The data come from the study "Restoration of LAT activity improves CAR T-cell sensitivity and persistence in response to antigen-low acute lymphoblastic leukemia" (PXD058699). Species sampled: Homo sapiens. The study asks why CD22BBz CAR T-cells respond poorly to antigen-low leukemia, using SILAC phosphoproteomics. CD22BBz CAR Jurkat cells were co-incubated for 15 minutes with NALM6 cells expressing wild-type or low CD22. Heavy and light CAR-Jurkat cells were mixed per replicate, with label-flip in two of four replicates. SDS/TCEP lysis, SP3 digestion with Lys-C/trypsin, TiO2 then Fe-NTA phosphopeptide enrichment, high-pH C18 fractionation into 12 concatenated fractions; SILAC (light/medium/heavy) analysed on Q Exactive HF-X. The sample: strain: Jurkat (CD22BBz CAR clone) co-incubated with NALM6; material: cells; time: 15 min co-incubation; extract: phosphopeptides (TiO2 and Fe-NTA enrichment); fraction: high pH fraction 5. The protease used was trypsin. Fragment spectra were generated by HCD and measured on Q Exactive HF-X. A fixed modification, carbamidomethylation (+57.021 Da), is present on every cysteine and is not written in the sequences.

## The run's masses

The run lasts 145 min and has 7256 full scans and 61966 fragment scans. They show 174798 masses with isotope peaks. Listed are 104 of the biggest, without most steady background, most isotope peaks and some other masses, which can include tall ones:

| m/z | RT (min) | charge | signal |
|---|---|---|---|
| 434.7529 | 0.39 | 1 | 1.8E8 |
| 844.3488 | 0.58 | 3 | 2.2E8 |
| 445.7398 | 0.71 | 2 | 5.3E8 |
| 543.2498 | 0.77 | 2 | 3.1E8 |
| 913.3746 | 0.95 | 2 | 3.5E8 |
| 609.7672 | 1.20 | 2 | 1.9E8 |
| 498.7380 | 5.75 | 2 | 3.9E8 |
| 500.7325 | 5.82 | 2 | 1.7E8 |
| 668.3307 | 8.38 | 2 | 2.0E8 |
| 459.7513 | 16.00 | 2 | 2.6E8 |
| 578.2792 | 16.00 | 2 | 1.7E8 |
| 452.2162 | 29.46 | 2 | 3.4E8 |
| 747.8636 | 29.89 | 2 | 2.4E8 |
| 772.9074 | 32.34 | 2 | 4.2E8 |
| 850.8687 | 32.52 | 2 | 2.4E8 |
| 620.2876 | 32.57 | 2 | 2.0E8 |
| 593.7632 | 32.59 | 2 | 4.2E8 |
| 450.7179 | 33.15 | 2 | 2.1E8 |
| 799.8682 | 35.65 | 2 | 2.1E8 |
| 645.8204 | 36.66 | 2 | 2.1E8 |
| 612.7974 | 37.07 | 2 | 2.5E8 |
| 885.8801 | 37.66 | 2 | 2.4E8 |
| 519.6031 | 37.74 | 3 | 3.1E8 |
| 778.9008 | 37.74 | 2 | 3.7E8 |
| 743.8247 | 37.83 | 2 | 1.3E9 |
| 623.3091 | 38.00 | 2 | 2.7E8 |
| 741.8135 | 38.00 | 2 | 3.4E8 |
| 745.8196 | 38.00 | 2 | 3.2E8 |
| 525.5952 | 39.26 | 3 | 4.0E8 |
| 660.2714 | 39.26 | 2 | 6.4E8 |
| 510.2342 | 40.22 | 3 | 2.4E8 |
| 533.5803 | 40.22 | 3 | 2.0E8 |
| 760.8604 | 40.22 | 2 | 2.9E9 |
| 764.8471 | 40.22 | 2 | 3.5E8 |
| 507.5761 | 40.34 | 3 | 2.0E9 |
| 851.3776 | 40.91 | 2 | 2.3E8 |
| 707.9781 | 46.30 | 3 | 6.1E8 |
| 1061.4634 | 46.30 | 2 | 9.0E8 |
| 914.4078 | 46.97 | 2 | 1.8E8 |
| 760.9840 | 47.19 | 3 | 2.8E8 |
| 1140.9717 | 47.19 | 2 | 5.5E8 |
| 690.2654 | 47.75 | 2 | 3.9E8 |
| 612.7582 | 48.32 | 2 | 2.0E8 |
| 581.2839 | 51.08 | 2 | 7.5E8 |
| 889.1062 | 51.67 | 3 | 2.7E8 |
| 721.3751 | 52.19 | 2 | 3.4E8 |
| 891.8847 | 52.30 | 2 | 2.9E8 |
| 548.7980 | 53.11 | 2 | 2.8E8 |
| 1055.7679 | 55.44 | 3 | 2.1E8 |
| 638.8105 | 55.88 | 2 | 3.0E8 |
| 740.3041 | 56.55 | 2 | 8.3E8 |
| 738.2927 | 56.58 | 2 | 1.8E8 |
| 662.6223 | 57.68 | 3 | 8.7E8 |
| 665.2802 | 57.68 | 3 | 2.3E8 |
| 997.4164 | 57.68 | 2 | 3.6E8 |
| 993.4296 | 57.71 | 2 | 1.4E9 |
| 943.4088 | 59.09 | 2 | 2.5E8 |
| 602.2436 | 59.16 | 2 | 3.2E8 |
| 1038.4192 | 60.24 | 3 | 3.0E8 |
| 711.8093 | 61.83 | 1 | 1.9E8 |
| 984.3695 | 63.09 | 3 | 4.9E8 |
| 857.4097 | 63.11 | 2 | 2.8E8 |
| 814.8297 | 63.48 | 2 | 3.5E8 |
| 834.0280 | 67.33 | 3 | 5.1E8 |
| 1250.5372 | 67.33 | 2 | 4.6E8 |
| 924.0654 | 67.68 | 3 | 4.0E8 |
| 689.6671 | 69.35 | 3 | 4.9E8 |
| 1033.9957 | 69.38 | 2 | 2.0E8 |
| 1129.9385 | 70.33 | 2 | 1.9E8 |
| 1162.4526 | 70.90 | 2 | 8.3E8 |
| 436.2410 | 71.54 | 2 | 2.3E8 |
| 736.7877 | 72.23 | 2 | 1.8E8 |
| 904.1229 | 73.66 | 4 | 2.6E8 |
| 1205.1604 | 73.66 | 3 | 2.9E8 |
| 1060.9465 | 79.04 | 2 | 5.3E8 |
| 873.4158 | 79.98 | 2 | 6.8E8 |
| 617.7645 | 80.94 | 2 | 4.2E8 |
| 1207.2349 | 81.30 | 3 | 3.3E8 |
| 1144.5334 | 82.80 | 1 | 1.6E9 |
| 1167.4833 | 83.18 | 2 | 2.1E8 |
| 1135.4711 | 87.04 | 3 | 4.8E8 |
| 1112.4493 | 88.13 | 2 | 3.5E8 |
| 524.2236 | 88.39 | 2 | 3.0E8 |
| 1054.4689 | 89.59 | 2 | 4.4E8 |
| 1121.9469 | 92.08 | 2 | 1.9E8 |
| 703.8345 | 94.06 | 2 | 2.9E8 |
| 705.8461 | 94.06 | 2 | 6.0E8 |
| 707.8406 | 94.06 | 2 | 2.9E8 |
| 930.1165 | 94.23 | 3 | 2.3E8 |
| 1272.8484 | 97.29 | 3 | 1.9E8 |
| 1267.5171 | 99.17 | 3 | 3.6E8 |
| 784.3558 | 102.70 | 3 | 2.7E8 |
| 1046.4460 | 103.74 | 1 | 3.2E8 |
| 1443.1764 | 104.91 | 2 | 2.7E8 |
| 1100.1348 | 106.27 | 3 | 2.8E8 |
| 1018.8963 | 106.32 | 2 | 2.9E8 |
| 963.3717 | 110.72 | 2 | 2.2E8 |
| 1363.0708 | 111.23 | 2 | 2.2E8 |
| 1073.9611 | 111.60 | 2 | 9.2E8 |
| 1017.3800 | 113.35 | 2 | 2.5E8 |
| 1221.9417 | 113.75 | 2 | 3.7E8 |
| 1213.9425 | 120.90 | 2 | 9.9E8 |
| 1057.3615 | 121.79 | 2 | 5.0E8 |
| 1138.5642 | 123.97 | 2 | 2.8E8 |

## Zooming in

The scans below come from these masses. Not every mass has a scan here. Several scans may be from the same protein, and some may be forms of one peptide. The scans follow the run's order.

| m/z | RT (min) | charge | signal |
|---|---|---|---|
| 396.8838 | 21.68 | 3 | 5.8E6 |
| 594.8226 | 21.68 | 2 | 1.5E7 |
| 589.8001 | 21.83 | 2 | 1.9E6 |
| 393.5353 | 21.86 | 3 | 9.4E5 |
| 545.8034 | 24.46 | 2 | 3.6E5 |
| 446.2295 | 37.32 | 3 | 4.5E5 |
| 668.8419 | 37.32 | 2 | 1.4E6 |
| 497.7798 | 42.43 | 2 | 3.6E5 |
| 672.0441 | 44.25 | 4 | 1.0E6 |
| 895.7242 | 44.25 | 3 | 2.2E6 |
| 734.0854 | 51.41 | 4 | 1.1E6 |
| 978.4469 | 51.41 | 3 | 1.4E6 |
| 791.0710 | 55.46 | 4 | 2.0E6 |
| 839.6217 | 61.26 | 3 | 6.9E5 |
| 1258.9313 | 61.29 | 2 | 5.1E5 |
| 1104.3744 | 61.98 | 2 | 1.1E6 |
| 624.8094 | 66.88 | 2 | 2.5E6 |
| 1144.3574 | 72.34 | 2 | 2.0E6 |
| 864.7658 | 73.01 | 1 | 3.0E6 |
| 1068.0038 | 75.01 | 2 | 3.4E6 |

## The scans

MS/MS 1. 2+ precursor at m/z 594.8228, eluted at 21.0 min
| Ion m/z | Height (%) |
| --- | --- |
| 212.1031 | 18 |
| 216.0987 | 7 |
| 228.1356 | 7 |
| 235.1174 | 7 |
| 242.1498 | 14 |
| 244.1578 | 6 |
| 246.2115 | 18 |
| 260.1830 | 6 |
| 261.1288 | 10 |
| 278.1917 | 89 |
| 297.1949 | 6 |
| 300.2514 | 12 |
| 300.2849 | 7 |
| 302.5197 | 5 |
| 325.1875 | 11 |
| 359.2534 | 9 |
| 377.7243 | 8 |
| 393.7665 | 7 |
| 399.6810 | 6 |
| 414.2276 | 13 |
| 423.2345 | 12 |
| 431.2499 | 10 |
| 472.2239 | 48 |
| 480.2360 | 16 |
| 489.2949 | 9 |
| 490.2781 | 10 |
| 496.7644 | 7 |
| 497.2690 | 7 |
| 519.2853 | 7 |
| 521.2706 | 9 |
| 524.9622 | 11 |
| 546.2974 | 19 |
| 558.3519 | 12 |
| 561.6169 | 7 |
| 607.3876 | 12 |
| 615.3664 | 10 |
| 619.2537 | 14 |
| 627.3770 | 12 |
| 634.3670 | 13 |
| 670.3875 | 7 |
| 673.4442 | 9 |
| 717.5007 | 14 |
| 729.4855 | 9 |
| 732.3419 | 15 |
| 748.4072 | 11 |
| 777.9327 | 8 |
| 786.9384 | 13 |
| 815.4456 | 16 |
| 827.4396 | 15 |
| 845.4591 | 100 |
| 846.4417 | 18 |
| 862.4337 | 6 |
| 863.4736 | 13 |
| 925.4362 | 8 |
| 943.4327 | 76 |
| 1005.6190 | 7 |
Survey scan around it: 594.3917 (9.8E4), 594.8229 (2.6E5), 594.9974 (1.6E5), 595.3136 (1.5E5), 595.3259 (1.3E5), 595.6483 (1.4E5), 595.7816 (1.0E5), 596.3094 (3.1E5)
Interpretation: IK(+4)PNLSSS(ph)PR(+6) (95%)
Identified fragments: internal PN at 212.1031, internal NL at 228.1356, b2 at 246.2115, y2-18 at 260.1830, y2 at 278.1917, internal PNL at 325.1875, y8-98^2+ at 423.2345, y8^2+ at 472.2239, y9-98^2+ at 489.2949, y5 at 619.2537, y6-98 at 634.3670, y6 at 732.3419, y7-98 at 748.4072, y8-98 at 845.4591, y8 at 943.4327

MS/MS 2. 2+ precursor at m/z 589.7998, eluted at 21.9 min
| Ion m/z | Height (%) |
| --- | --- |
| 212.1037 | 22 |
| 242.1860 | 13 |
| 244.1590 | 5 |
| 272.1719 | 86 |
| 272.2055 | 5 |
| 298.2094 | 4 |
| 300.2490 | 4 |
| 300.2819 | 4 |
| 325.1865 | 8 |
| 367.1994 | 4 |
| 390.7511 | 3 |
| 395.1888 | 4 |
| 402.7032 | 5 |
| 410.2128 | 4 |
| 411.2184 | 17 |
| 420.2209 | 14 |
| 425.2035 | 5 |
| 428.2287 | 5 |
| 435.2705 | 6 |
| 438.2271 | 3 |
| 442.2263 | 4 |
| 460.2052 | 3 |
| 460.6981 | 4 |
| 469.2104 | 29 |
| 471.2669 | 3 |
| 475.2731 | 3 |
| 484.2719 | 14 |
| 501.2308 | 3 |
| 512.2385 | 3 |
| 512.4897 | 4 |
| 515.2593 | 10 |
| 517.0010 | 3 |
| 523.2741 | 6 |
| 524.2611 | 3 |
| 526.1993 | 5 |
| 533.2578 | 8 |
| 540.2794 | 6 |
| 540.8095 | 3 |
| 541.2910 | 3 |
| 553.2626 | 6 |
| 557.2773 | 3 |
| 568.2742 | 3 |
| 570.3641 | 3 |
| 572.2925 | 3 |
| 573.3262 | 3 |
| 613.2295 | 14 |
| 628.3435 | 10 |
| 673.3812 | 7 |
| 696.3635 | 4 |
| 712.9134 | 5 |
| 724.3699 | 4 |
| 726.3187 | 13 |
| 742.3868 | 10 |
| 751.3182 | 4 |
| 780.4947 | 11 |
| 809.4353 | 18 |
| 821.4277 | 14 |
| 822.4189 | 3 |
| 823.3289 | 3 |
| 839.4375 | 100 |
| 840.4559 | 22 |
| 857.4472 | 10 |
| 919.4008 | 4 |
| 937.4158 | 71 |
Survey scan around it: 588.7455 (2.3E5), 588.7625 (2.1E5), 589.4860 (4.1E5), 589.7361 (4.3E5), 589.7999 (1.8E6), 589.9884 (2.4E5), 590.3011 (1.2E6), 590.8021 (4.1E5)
Interpretation: IKPNLSSS(ph)PR (95%)
Identified fragments: internal PN at 212.1037, b2 at 242.1860, y2 at 272.1719, internal PNL at 325.1865, y8-98^2+ at 420.2209, y4-98 at 428.2287, b4-18 at 435.2705, y8-18^2+ at 460.2052, y8-17^2+ at 460.6981, y8^2+ at 469.2104, y9-98^2+ at 484.2719, y5-98 at 515.2593, y4 at 526.1993, y9^2+ at 533.2578, p-98^2+ at 540.8095, y5 at 613.2295, y6-98 at 628.3435, y6 at 726.3187, y7-98 at 742.3868, y7-17 at 823.3289, y8-98 at 839.4375, y8-18 at 919.4008, y8 at 937.4158

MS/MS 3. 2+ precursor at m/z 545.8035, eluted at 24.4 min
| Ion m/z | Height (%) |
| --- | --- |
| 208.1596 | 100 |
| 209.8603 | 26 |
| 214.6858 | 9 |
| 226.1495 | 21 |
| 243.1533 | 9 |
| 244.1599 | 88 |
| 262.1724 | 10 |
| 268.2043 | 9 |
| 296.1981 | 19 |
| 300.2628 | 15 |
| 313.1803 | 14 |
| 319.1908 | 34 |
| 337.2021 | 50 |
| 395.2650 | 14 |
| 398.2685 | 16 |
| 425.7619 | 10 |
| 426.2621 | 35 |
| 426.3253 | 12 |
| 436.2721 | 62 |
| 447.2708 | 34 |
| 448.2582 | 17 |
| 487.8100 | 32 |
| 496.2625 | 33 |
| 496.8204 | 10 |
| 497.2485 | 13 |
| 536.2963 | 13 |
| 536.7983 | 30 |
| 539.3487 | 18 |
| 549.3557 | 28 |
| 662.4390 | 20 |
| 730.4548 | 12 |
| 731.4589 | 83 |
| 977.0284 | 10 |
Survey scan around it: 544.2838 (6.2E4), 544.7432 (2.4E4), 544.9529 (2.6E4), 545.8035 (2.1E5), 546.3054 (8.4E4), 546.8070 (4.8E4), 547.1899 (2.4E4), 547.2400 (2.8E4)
Interpretation: EK(+4)S(ph)LIVEGK(+4) (99%)
Identified fragments: y2 at 208.1596, b2-18 at 244.1599, b2 at 262.1724, y3-18 at 319.1908, y3 at 337.2021, y4 at 436.2721, p-98^2+ at 496.8204, p-18^2+ at 536.7983, y5 at 549.3557, y6 at 662.4390, y7-98 at 731.4589

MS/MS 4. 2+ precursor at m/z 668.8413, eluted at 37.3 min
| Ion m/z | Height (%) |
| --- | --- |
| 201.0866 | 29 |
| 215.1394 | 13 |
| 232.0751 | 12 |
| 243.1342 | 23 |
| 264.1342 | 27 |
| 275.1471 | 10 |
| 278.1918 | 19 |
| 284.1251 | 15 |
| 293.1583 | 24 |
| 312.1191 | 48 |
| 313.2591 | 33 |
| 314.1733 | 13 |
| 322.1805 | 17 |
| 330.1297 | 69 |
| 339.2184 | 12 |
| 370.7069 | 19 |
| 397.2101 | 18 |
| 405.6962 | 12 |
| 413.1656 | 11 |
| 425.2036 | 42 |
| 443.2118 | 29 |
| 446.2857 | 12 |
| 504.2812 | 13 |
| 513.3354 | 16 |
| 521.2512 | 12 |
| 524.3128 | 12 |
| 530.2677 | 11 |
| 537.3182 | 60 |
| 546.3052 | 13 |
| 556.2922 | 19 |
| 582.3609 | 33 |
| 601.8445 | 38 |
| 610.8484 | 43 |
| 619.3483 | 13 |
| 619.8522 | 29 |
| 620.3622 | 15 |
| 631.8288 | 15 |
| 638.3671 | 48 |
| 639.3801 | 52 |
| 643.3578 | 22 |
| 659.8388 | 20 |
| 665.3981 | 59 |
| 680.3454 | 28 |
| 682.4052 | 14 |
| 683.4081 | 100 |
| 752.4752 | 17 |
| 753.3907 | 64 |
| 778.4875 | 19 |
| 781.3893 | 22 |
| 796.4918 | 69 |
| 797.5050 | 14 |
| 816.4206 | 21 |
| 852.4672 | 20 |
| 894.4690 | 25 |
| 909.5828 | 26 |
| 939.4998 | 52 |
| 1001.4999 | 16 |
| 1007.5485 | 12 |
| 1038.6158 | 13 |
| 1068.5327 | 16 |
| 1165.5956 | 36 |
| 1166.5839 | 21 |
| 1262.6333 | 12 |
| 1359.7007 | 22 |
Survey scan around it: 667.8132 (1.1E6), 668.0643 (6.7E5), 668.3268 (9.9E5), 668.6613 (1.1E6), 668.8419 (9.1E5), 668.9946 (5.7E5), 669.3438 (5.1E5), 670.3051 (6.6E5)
Interpretation: EAELLTS(ph)AEK(+4)R(+6) (98%)
Identified fragments: b2 at 201.0866, b3-18 at 312.1191, y2 at 313.2591, internal AEL at 314.1733, b3 at 330.1297, b4-18 at 425.2036, b4 at 443.2118, y8^2+ at 504.2812, y4 at 513.3354, b5 at 556.2922, y5-98 at 582.3609, p-98^2+ at 619.8522, p-18^2+ at 659.8388, y5 at 680.3454, y6-98 at 683.4081, y6 at 781.3893, y7-98 at 796.4918, y7 at 894.4690, y8-98 at 909.5828, y8 at 1007.5485, y9-98 at 1038.6158

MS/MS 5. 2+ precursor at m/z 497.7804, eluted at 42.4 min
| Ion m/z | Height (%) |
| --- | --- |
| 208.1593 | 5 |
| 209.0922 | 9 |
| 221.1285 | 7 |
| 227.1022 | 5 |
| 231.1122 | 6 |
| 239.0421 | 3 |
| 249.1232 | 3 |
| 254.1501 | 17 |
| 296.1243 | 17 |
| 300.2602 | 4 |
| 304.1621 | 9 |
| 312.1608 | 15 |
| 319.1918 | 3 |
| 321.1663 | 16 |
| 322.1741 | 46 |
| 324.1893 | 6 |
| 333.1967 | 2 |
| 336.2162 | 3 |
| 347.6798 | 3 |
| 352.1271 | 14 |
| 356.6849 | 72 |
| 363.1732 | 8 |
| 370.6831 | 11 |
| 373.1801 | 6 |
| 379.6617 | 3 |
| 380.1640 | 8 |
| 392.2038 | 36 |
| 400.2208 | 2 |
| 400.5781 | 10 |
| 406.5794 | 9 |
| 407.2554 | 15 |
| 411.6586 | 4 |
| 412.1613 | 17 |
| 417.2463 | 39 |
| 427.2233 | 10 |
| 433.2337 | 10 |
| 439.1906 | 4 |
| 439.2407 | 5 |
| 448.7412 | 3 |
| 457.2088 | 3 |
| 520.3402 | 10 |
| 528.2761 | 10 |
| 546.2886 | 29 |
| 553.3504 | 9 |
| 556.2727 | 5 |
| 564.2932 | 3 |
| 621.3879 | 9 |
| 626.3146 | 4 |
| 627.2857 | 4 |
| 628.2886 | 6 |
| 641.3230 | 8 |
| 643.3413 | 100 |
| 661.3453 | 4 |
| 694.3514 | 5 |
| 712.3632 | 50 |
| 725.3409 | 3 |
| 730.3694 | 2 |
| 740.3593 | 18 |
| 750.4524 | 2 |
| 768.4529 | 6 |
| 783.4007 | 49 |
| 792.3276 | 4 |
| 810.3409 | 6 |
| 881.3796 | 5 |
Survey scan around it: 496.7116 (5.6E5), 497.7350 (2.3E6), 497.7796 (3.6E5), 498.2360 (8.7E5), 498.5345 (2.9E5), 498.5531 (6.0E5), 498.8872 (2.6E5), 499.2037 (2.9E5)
Interpretation: EPFTIAQGK(+4) (90%)
Identified fragments: y2 at 208.1593, b2-18 at 209.0922, b2 at 227.1022, y3-17 at 319.1918, y3 at 336.2162, y4 at 407.2554, b4-18 at 457.2088, y5 at 520.3402, y6 at 621.3879, b6-18 at 641.3230, y7-18 at 750.4524, y7 at 768.4529

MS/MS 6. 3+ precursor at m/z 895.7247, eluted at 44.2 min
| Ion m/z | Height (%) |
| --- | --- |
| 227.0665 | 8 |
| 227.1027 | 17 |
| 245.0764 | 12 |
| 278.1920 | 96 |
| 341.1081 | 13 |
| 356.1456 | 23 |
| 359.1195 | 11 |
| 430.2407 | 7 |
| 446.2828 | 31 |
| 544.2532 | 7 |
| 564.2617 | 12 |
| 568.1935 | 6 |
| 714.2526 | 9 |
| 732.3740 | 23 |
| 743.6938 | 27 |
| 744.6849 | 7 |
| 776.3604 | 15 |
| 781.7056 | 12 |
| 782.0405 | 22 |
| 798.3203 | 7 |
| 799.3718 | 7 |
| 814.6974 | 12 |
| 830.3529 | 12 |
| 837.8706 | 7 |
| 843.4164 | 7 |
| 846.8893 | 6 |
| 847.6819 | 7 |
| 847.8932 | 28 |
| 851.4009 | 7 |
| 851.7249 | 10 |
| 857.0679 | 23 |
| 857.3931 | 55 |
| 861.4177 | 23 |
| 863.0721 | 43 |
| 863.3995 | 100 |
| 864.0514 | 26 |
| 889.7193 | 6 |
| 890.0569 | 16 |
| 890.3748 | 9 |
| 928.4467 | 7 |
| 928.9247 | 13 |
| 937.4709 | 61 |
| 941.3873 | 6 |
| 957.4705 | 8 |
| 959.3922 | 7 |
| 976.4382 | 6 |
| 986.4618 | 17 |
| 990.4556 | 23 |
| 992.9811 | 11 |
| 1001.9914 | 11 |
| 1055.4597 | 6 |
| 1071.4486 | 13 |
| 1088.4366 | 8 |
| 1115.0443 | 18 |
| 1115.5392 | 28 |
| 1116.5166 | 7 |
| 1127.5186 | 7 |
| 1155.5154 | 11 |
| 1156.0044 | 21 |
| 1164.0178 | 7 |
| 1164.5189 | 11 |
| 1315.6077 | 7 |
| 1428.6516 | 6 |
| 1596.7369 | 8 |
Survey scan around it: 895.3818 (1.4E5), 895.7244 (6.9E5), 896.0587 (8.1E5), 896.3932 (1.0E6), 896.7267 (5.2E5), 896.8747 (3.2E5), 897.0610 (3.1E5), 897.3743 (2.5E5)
Interpretation: EDNPEEPSK(+4)EITSHEEGGGDVS(ph)PR(+6) (90%)
Identified fragments: b2-18 at 227.0665, internal PE at 227.1027, b2 at 245.0764, y2 at 278.1920, b3-18 at 341.1081, internal PEE at 356.1456, b3 at 359.1195, y4-98 at 446.2828, y4 at 544.2532, y11-98^2+ at 564.2617, b5-17 at 568.1935, b6 at 714.2526, y8-98 at 732.3740, b14^2+ at 799.3718, y8 at 830.3529, y9-98 at 861.4177, p-98^3+ at 863.0721, p-98^3+ iso1 at 863.3995, p-18^3+ at 889.7193, p-17^3+ at 890.0569, y17-18^2+ at 928.9247, y18-98^2+ at 937.4709, y9-18 at 941.3873, y9 at 959.3922, b18-18^2+ at 976.4382, y18^2+ at 986.4618, y10-98 at 990.4556, y19-98^2+ at 1001.9914, b20^2+ at 1071.4486, y10 at 1088.4366, y21-98^2+ at 1115.0443, y21-98^2+ iso1 at 1115.5392, y11-98 at 1127.5186, b22-98^2+ at 1155.5154, y21^2+ at 1164.0178, y21^2+ iso1 at 1164.5189, y13-98 at 1315.6077

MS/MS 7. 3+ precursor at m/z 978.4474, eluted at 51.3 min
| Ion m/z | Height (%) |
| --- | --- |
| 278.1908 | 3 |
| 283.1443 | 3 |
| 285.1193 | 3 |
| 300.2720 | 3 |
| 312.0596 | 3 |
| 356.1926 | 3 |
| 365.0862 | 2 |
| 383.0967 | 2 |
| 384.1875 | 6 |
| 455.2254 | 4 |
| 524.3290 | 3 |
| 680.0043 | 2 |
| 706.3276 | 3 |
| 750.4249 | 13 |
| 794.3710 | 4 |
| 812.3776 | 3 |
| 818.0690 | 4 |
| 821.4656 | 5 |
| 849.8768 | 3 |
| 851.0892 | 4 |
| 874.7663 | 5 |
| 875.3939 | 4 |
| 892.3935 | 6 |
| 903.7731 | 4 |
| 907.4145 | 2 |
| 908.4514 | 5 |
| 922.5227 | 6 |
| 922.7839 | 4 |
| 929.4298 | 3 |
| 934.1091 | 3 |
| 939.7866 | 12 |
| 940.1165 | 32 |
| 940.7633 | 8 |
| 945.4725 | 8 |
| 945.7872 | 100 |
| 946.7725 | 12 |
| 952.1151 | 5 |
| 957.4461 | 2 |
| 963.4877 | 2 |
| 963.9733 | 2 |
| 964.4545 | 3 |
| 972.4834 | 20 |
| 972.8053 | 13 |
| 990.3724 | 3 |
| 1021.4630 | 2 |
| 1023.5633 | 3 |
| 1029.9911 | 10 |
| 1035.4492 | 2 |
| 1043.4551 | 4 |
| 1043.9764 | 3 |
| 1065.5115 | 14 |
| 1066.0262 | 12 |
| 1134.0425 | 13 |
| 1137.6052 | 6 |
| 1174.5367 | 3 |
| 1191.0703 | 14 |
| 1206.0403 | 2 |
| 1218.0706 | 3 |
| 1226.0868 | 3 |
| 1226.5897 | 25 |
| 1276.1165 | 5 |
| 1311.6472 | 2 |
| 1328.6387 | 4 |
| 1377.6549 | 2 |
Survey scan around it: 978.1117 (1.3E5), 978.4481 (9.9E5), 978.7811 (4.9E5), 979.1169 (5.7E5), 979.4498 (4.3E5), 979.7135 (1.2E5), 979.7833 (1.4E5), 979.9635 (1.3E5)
Interpretation: S(ph)GSAVANHADQGR(+6)ENSENTTAPEVFPR(+6) (75%) or SGS(ph)AVANHADQGR(+6)ENSENTTAPEVFPR(+6) (25%)
Identified fragments (top candidate): y2 at 278.1908, b4-98 at 285.1193, b3 at 312.0596, internal AVAN at 356.1926, b4-18 at 365.0862, b4 at 383.0967, b5-98 at 384.1875, b6-98 at 455.2254, y4 at 524.3290, b8-98 at 706.3276, y6 at 750.4249, y7 at 821.4656, b17-98^2+ at 849.8768, y24^3+ at 874.7663, b10-98 at 892.3935, y25^3+ at 903.7731, y16^2+ at 908.4514, y8 at 922.5227, y26^3+ at 922.7839, p-98^3+ at 945.7872, y17-18^2+ at 963.4877, y17-17^2+ at 963.9733, y17^2+ at 972.4834, b10 at 990.3724, y9 at 1023.5633, y18^2+ at 1029.9911, b21-98^2+ at 1043.4551, y19^2+ at 1065.5115, y20^2+ at 1134.0425, y10 at 1137.6052, y21^2+ at 1191.0703, b24-98^2+ at 1206.0403, y22-17^2+ at 1218.0706, y22^2+ at 1226.5897, y23^2+ at 1276.1165, y24^2+ at 1311.6472

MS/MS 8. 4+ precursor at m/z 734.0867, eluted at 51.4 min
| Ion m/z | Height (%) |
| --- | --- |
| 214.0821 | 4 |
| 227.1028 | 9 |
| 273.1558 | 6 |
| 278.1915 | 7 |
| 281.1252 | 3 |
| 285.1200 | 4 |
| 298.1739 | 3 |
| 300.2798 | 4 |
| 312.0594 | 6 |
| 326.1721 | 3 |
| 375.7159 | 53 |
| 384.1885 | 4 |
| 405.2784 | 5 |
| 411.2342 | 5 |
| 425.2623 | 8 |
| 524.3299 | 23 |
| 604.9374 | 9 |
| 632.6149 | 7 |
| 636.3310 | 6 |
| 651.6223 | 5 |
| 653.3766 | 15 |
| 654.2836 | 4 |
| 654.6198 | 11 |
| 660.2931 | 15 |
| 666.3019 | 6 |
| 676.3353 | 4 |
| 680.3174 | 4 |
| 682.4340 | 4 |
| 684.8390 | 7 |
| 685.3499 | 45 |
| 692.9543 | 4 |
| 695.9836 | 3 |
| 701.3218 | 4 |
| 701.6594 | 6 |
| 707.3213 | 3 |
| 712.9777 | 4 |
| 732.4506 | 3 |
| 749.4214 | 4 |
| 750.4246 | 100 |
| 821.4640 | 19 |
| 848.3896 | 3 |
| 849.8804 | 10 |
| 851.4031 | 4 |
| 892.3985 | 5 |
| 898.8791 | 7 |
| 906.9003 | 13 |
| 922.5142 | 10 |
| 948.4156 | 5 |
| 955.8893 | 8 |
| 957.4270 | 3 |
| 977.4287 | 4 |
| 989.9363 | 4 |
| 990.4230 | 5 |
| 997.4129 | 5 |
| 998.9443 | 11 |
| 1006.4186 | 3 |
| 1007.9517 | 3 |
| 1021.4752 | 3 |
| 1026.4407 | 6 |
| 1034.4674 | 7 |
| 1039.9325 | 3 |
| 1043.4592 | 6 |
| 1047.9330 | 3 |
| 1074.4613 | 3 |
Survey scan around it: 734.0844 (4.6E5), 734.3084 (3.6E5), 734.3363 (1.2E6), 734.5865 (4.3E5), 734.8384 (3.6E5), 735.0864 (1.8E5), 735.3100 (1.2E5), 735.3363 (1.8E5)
Interpretation: SGS(ph)AVANHADQGR(+6)ENSENTTAPEVFPR(+6) (80%) or S(ph)GSAVANHADQGR(+6)ENSENTTAPEVFPR(+6) (15%)
Identified fragments (top candidate): b3-98 at 214.0821, internal PE at 227.1028, y2 at 278.1915, b4-98 at 285.1200, b3 at 312.0594, internal PEV at 326.1721, y6^2+ at 375.7159, b5-98 at 384.1885, y7^2+ at 411.2342, y3 at 425.2623, y4 at 524.3299, y5 at 653.3766, b13-18^2+ at 660.2931, y6 at 750.4246, y7 at 821.4640, b17-98^2+ at 849.8804, b10-98 at 892.3985, b17^2+ at 898.8791, b18-98^2+ at 906.9003, y8 at 922.5142, b18^2+ at 955.8893, b19-98^2+ at 957.4270, b19-18^2+ at 997.4129, b19^2+ at 1006.4186, b20-98^2+ at 1007.9517, y18-17^2+ at 1021.4752, b21-98^2+ at 1043.4592, b20-18^2+ at 1047.9330

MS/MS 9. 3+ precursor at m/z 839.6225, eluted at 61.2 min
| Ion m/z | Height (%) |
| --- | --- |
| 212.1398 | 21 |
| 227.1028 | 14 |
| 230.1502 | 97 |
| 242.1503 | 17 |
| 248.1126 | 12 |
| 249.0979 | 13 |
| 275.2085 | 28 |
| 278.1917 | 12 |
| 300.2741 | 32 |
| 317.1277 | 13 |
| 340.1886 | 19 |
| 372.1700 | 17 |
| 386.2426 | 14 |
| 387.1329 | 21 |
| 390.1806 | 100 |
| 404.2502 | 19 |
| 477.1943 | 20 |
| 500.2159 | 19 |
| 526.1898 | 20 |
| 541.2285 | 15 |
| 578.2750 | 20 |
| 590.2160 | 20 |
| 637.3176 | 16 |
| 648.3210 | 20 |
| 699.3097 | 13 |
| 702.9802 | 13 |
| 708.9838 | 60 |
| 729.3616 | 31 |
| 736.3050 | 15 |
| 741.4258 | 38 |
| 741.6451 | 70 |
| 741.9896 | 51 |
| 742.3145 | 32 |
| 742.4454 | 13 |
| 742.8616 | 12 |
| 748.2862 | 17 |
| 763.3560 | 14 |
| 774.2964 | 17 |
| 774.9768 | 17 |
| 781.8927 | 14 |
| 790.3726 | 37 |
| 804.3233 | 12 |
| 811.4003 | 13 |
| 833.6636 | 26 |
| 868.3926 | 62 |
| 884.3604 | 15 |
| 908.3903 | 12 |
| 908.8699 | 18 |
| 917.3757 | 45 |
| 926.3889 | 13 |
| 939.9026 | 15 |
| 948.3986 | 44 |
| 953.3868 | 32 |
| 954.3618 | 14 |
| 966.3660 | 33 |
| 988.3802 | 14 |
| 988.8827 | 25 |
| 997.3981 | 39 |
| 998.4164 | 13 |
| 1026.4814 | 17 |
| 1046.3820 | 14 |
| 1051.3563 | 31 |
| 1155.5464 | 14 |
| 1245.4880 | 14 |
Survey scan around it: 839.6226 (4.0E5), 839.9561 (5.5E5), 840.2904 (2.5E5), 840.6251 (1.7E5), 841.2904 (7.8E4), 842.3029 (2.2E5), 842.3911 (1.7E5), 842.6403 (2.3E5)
Interpretation: TKCPEILS(ph)DES(ph)S(ph)S(ph)DEDEKK (95%)
Identified fragments: b2-18 at 212.1398, b2 at 230.1502, y2 at 275.2085, internal PEI at 340.1886, b3-18 at 372.1700, y3-18 at 386.2426, internal CPE at 387.1329, b3 at 390.1806, y3 at 404.2502, internal CPEI at 500.2159, b10-98^2+ at 578.2750, y5 at 648.3210, b6 at 729.3616, b10-98 at 1155.5464

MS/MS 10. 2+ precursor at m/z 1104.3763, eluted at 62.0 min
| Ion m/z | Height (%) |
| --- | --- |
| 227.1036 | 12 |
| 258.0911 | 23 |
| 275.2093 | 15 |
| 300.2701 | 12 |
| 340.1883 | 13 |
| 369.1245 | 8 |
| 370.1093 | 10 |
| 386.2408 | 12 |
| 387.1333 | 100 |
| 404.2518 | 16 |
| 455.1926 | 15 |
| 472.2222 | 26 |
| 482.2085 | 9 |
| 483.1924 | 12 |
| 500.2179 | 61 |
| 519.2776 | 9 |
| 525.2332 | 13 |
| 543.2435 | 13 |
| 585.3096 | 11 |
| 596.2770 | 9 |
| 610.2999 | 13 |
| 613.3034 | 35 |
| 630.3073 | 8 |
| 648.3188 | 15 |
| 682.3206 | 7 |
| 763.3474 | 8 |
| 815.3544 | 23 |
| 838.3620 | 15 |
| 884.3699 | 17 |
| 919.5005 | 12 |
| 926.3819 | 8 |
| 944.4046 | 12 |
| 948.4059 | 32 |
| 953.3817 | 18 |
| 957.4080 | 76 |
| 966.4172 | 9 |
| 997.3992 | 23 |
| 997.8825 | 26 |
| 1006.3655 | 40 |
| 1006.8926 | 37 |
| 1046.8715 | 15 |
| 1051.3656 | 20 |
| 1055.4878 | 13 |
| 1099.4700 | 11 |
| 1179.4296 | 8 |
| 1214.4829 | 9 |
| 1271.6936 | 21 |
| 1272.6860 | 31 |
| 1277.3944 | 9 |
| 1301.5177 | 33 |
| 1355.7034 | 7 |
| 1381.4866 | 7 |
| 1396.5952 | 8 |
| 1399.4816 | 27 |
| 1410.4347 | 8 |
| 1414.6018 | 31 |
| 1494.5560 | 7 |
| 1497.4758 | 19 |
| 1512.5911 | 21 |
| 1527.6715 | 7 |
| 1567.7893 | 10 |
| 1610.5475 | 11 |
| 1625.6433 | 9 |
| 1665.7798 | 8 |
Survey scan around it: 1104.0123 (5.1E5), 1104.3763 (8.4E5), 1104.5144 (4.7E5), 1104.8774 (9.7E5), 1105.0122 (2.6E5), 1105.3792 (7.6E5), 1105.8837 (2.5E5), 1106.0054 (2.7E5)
Relative to scan 9, the neutral mass is about 309.11 Da lighter. Recurring here: scan 9's y2, y3 and y5.
Interpretation: CPEILSDES(ph)S(ph)S(ph)DEDEKK (98%)
Identified fragments: b2 at 258.0911, y2 at 275.2093, internal PEI at 340.1883, b3-18 at 369.1245, y3-18 at 386.2408, b3 at 387.1333, y3 at 404.2518, a4 at 472.2222, b4-18 at 482.2085, b4 at 500.2179, y4 at 519.2776, a5 at 585.3096, b5 at 613.3034, y5-18 at 630.3073, y5 at 648.3188, b6-18 at 682.3206, y6 at 763.3474, b7 at 815.3544, b8 at 944.4046, y11-98 at 1410.4347, y12-98 at 1497.4758, y13-98 at 1610.5475

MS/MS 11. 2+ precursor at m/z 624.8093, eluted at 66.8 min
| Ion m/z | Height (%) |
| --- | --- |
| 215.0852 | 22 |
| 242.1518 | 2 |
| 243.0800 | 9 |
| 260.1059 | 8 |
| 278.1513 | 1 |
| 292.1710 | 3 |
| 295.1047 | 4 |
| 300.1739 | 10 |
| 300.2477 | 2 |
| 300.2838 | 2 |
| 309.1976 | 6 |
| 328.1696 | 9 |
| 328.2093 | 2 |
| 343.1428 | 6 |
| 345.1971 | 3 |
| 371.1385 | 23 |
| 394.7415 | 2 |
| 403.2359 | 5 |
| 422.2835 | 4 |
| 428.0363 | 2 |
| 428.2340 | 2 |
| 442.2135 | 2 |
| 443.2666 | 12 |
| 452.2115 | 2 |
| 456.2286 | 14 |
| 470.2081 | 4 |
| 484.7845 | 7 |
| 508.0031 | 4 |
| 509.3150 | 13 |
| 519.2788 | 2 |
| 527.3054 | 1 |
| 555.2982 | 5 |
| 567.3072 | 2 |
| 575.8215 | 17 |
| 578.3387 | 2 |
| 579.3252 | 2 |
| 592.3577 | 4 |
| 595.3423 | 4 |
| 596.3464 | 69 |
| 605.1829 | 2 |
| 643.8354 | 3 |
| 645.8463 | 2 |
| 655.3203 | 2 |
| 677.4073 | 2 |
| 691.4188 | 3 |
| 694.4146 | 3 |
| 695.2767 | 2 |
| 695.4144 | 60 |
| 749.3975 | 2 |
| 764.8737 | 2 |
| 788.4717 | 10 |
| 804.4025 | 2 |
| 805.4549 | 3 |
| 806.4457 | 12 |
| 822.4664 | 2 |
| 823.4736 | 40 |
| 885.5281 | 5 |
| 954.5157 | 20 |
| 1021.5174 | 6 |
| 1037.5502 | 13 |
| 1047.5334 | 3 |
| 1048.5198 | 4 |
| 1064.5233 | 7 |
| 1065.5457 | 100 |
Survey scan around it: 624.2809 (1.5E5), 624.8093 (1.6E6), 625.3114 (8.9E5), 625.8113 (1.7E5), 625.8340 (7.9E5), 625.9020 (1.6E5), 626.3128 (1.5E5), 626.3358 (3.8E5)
Interpretation: LT(ph)MQVSSLQR(+6) (99%)
Identified fragments: internal LQ at 242.1518, internal MQ at 260.1059, y2-17 at 292.1710, b2 at 295.1047, y2 at 309.1976, b3-98 at 328.1696, y7-18^2+ at 403.2359, y3 at 422.2835, b4-98 at 456.2286, y4 at 509.3150, y9-98^2+ at 519.2788, b5-98 at 555.2982, p-98^2+ at 575.8215, y5-18 at 578.3387, y5-17 at 579.3252, y5 at 596.3464, y6-18 at 677.4073, y6 at 695.4144, y7-17 at 806.4457, y7 at 823.4736, y8 at 954.5157, y9-98 at 1037.5502

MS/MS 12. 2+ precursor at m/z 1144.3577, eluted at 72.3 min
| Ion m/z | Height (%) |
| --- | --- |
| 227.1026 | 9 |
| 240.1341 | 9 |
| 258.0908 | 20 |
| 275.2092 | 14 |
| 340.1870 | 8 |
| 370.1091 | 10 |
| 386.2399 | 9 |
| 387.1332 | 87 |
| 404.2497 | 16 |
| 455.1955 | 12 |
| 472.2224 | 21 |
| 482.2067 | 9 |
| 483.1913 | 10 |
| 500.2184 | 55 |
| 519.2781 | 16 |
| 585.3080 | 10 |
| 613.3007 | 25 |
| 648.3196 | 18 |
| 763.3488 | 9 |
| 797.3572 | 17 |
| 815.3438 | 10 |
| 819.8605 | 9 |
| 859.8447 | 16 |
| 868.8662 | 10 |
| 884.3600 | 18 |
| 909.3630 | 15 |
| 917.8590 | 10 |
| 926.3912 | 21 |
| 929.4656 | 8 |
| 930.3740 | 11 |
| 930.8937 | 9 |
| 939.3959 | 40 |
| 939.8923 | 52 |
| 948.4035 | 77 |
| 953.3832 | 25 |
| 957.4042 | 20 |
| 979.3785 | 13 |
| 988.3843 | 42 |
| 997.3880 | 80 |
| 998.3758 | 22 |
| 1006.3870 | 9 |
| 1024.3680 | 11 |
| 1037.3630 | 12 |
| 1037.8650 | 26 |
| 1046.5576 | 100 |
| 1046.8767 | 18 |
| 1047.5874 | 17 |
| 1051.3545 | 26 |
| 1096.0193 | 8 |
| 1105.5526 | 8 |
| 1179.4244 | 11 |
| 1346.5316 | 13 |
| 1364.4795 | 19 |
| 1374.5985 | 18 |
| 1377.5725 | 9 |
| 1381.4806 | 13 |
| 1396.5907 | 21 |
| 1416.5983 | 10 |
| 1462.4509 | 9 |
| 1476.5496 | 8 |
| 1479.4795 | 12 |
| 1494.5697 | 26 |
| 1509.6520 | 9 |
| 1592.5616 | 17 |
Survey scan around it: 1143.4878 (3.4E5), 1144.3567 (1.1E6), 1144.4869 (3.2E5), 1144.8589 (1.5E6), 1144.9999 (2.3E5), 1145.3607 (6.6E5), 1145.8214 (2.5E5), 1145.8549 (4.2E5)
Relative to scan 10, this peptide measures about 79.96 Da heavier. Shared peaks include that scan's b3, b4, b5, y2, y3, y4, y5 and y6. Moved by the same mass: scan 10's b8 to 1024.3680.
Interpretation: CPEILS(ph)DES(ph)S(ph)S(ph)DEDEKK (95%)
Identified fragments: b2 at 258.0908, y2 at 275.2092, internal PEI at 340.1870, y3-18 at 386.2399, b3 at 387.1332, y3 at 404.2497, a4 at 472.2224, b4-18 at 482.2067, b4 at 500.2184, y4 at 519.2781, a5 at 585.3080, b5 at 613.3007, y5 at 648.3196, y6 at 763.3488, b7-98 at 797.3572, b8-98 at 926.3912, b8 at 1024.3680

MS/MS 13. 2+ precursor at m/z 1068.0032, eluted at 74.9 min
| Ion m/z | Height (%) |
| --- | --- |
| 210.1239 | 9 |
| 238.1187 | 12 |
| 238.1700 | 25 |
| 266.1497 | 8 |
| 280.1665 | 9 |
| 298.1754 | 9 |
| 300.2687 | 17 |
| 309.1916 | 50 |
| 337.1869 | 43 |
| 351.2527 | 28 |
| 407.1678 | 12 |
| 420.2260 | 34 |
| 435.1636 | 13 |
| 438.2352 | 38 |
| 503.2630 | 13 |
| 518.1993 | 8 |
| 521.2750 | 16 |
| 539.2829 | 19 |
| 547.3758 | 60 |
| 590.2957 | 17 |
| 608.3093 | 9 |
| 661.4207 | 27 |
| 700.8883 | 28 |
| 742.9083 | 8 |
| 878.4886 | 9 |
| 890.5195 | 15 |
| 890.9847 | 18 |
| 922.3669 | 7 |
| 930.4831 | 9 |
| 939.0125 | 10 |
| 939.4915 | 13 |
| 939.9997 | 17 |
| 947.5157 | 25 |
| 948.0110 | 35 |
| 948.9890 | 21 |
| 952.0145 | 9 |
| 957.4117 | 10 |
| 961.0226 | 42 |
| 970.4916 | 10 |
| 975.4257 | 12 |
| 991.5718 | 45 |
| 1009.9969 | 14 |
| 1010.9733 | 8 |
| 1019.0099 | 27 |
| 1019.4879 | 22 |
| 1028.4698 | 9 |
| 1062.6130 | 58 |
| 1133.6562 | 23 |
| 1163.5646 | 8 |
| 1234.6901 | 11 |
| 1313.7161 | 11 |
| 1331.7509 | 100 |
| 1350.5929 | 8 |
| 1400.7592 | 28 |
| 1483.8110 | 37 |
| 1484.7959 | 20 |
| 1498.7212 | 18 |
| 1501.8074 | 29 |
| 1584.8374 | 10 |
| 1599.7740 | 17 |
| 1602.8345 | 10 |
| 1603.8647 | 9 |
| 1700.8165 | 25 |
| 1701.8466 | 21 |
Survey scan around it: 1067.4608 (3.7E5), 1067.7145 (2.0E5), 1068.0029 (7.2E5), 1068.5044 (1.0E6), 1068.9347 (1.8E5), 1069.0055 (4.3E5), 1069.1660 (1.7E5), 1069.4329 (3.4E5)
Interpretation: AS(ph)PVTTS(ph)PTAATTQNPVLSK(+4) (99%)
Identified fragments: b3-98 at 238.1187, y2 at 238.1700, internal PVT-18 at 280.1665, internal PVT at 298.1754, b4-98 at 337.1869, y3 at 351.2527, a4 at 407.1678, b4 at 435.1636, b5-98 at 438.2352, b5-18 at 518.1993, b6-98 at 539.2829, y5 at 547.3758, y6 at 661.4207, y14-98^2+ at 700.8883, y8 at 890.5195, y18^2+ at 948.9890, b10-98 at 975.4257, y9 at 991.5718, p-98^2+ at 1019.0099, y10 at 1062.6130, y11 at 1133.6562, y12 at 1234.6901, y13-18 at 1313.7161, y13 at 1331.7509, y14-98 at 1400.7592, y14 at 1498.7212, y15-98 at 1501.8074, y15 at 1599.7740, y16-98 at 1602.8345, y16 at 1700.8165

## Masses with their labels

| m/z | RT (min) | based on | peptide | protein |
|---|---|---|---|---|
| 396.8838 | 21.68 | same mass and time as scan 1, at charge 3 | IK(+4)PNLSSS(ph)PR(+6) | LCOR |
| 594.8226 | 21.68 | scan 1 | IK(+4)PNLSSS(ph)PR(+6) | LCOR |
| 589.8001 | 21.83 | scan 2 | IKPNLSSS(ph)PR | LCOR |
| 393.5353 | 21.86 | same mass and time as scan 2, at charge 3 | IKPNLSSS(ph)PR | LCOR |
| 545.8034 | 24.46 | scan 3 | EK(+4)S(ph)LIVEGK(+4) | DEK |
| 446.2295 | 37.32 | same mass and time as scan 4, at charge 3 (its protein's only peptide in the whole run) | EAELLTS(ph)AEK(+4)R(+6) | BUB1B (rests on one peptide) |
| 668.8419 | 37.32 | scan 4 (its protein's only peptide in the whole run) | EAELLTS(ph)AEK(+4)R(+6) | BUB1B (rests on one peptide) |
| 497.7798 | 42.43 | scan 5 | EPFTIAQGK(+4) | DEK |
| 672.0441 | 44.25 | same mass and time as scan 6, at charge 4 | EDNPEEPSK(+4)EITSHEEGGGDVS(ph)PR(+6) | LCOR |
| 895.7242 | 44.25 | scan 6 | EDNPEEPSK(+4)EITSHEEGGGDVS(ph)PR(+6) | LCOR |
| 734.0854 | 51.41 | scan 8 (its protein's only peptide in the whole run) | SGS(ph)AVANHADQGR(+6)ENSENTTAPEVFPR(+6) (site uncertain) | LNX1 (rests on one peptide) |
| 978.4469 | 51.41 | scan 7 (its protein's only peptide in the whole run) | S(ph)GSAVANHADQGR(+6)ENSENTTAPEVFPR(+6) (site uncertain) | LNX1 (rests on one peptide) |
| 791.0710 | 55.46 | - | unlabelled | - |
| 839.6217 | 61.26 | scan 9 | TKCPEILS(ph)DES(ph)S(ph)S(ph)DEDEKK | DEK |
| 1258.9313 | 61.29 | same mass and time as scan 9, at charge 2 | TKCPEILS(ph)DES(ph)S(ph)S(ph)DEDEKK | DEK |
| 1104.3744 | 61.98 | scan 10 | CPEILSDES(ph)S(ph)S(ph)DEDEKK | DEK |
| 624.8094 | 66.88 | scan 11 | LT(ph)MQVSSLQR(+6) | DEK |
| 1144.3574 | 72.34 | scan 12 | CPEILS(ph)DES(ph)S(ph)S(ph)DEDEKK | DEK |
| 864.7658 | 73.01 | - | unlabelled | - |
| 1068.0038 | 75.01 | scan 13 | AS(ph)PVTTS(ph)PTAATTQNPVLSK(+4) | LCOR (or a close relative) |

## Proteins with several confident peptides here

- Scans 1, 2, 6 and 13: 3 peptides of Isoform 3 of Ligand-dependent corepressor (LCOR, Q96JN0-3). These scans cover residues 36-55, 562-585 and 598-607 of its 1557 residues. 1 of the peptides could also come from a close relative.
- Scans 3, 5, 9, 10, 11 and 12: 5 peptides of Protein DEK (DEK, P35659). These scans cover residues 49-57, 66-84 and 220-238 of its 375 residues.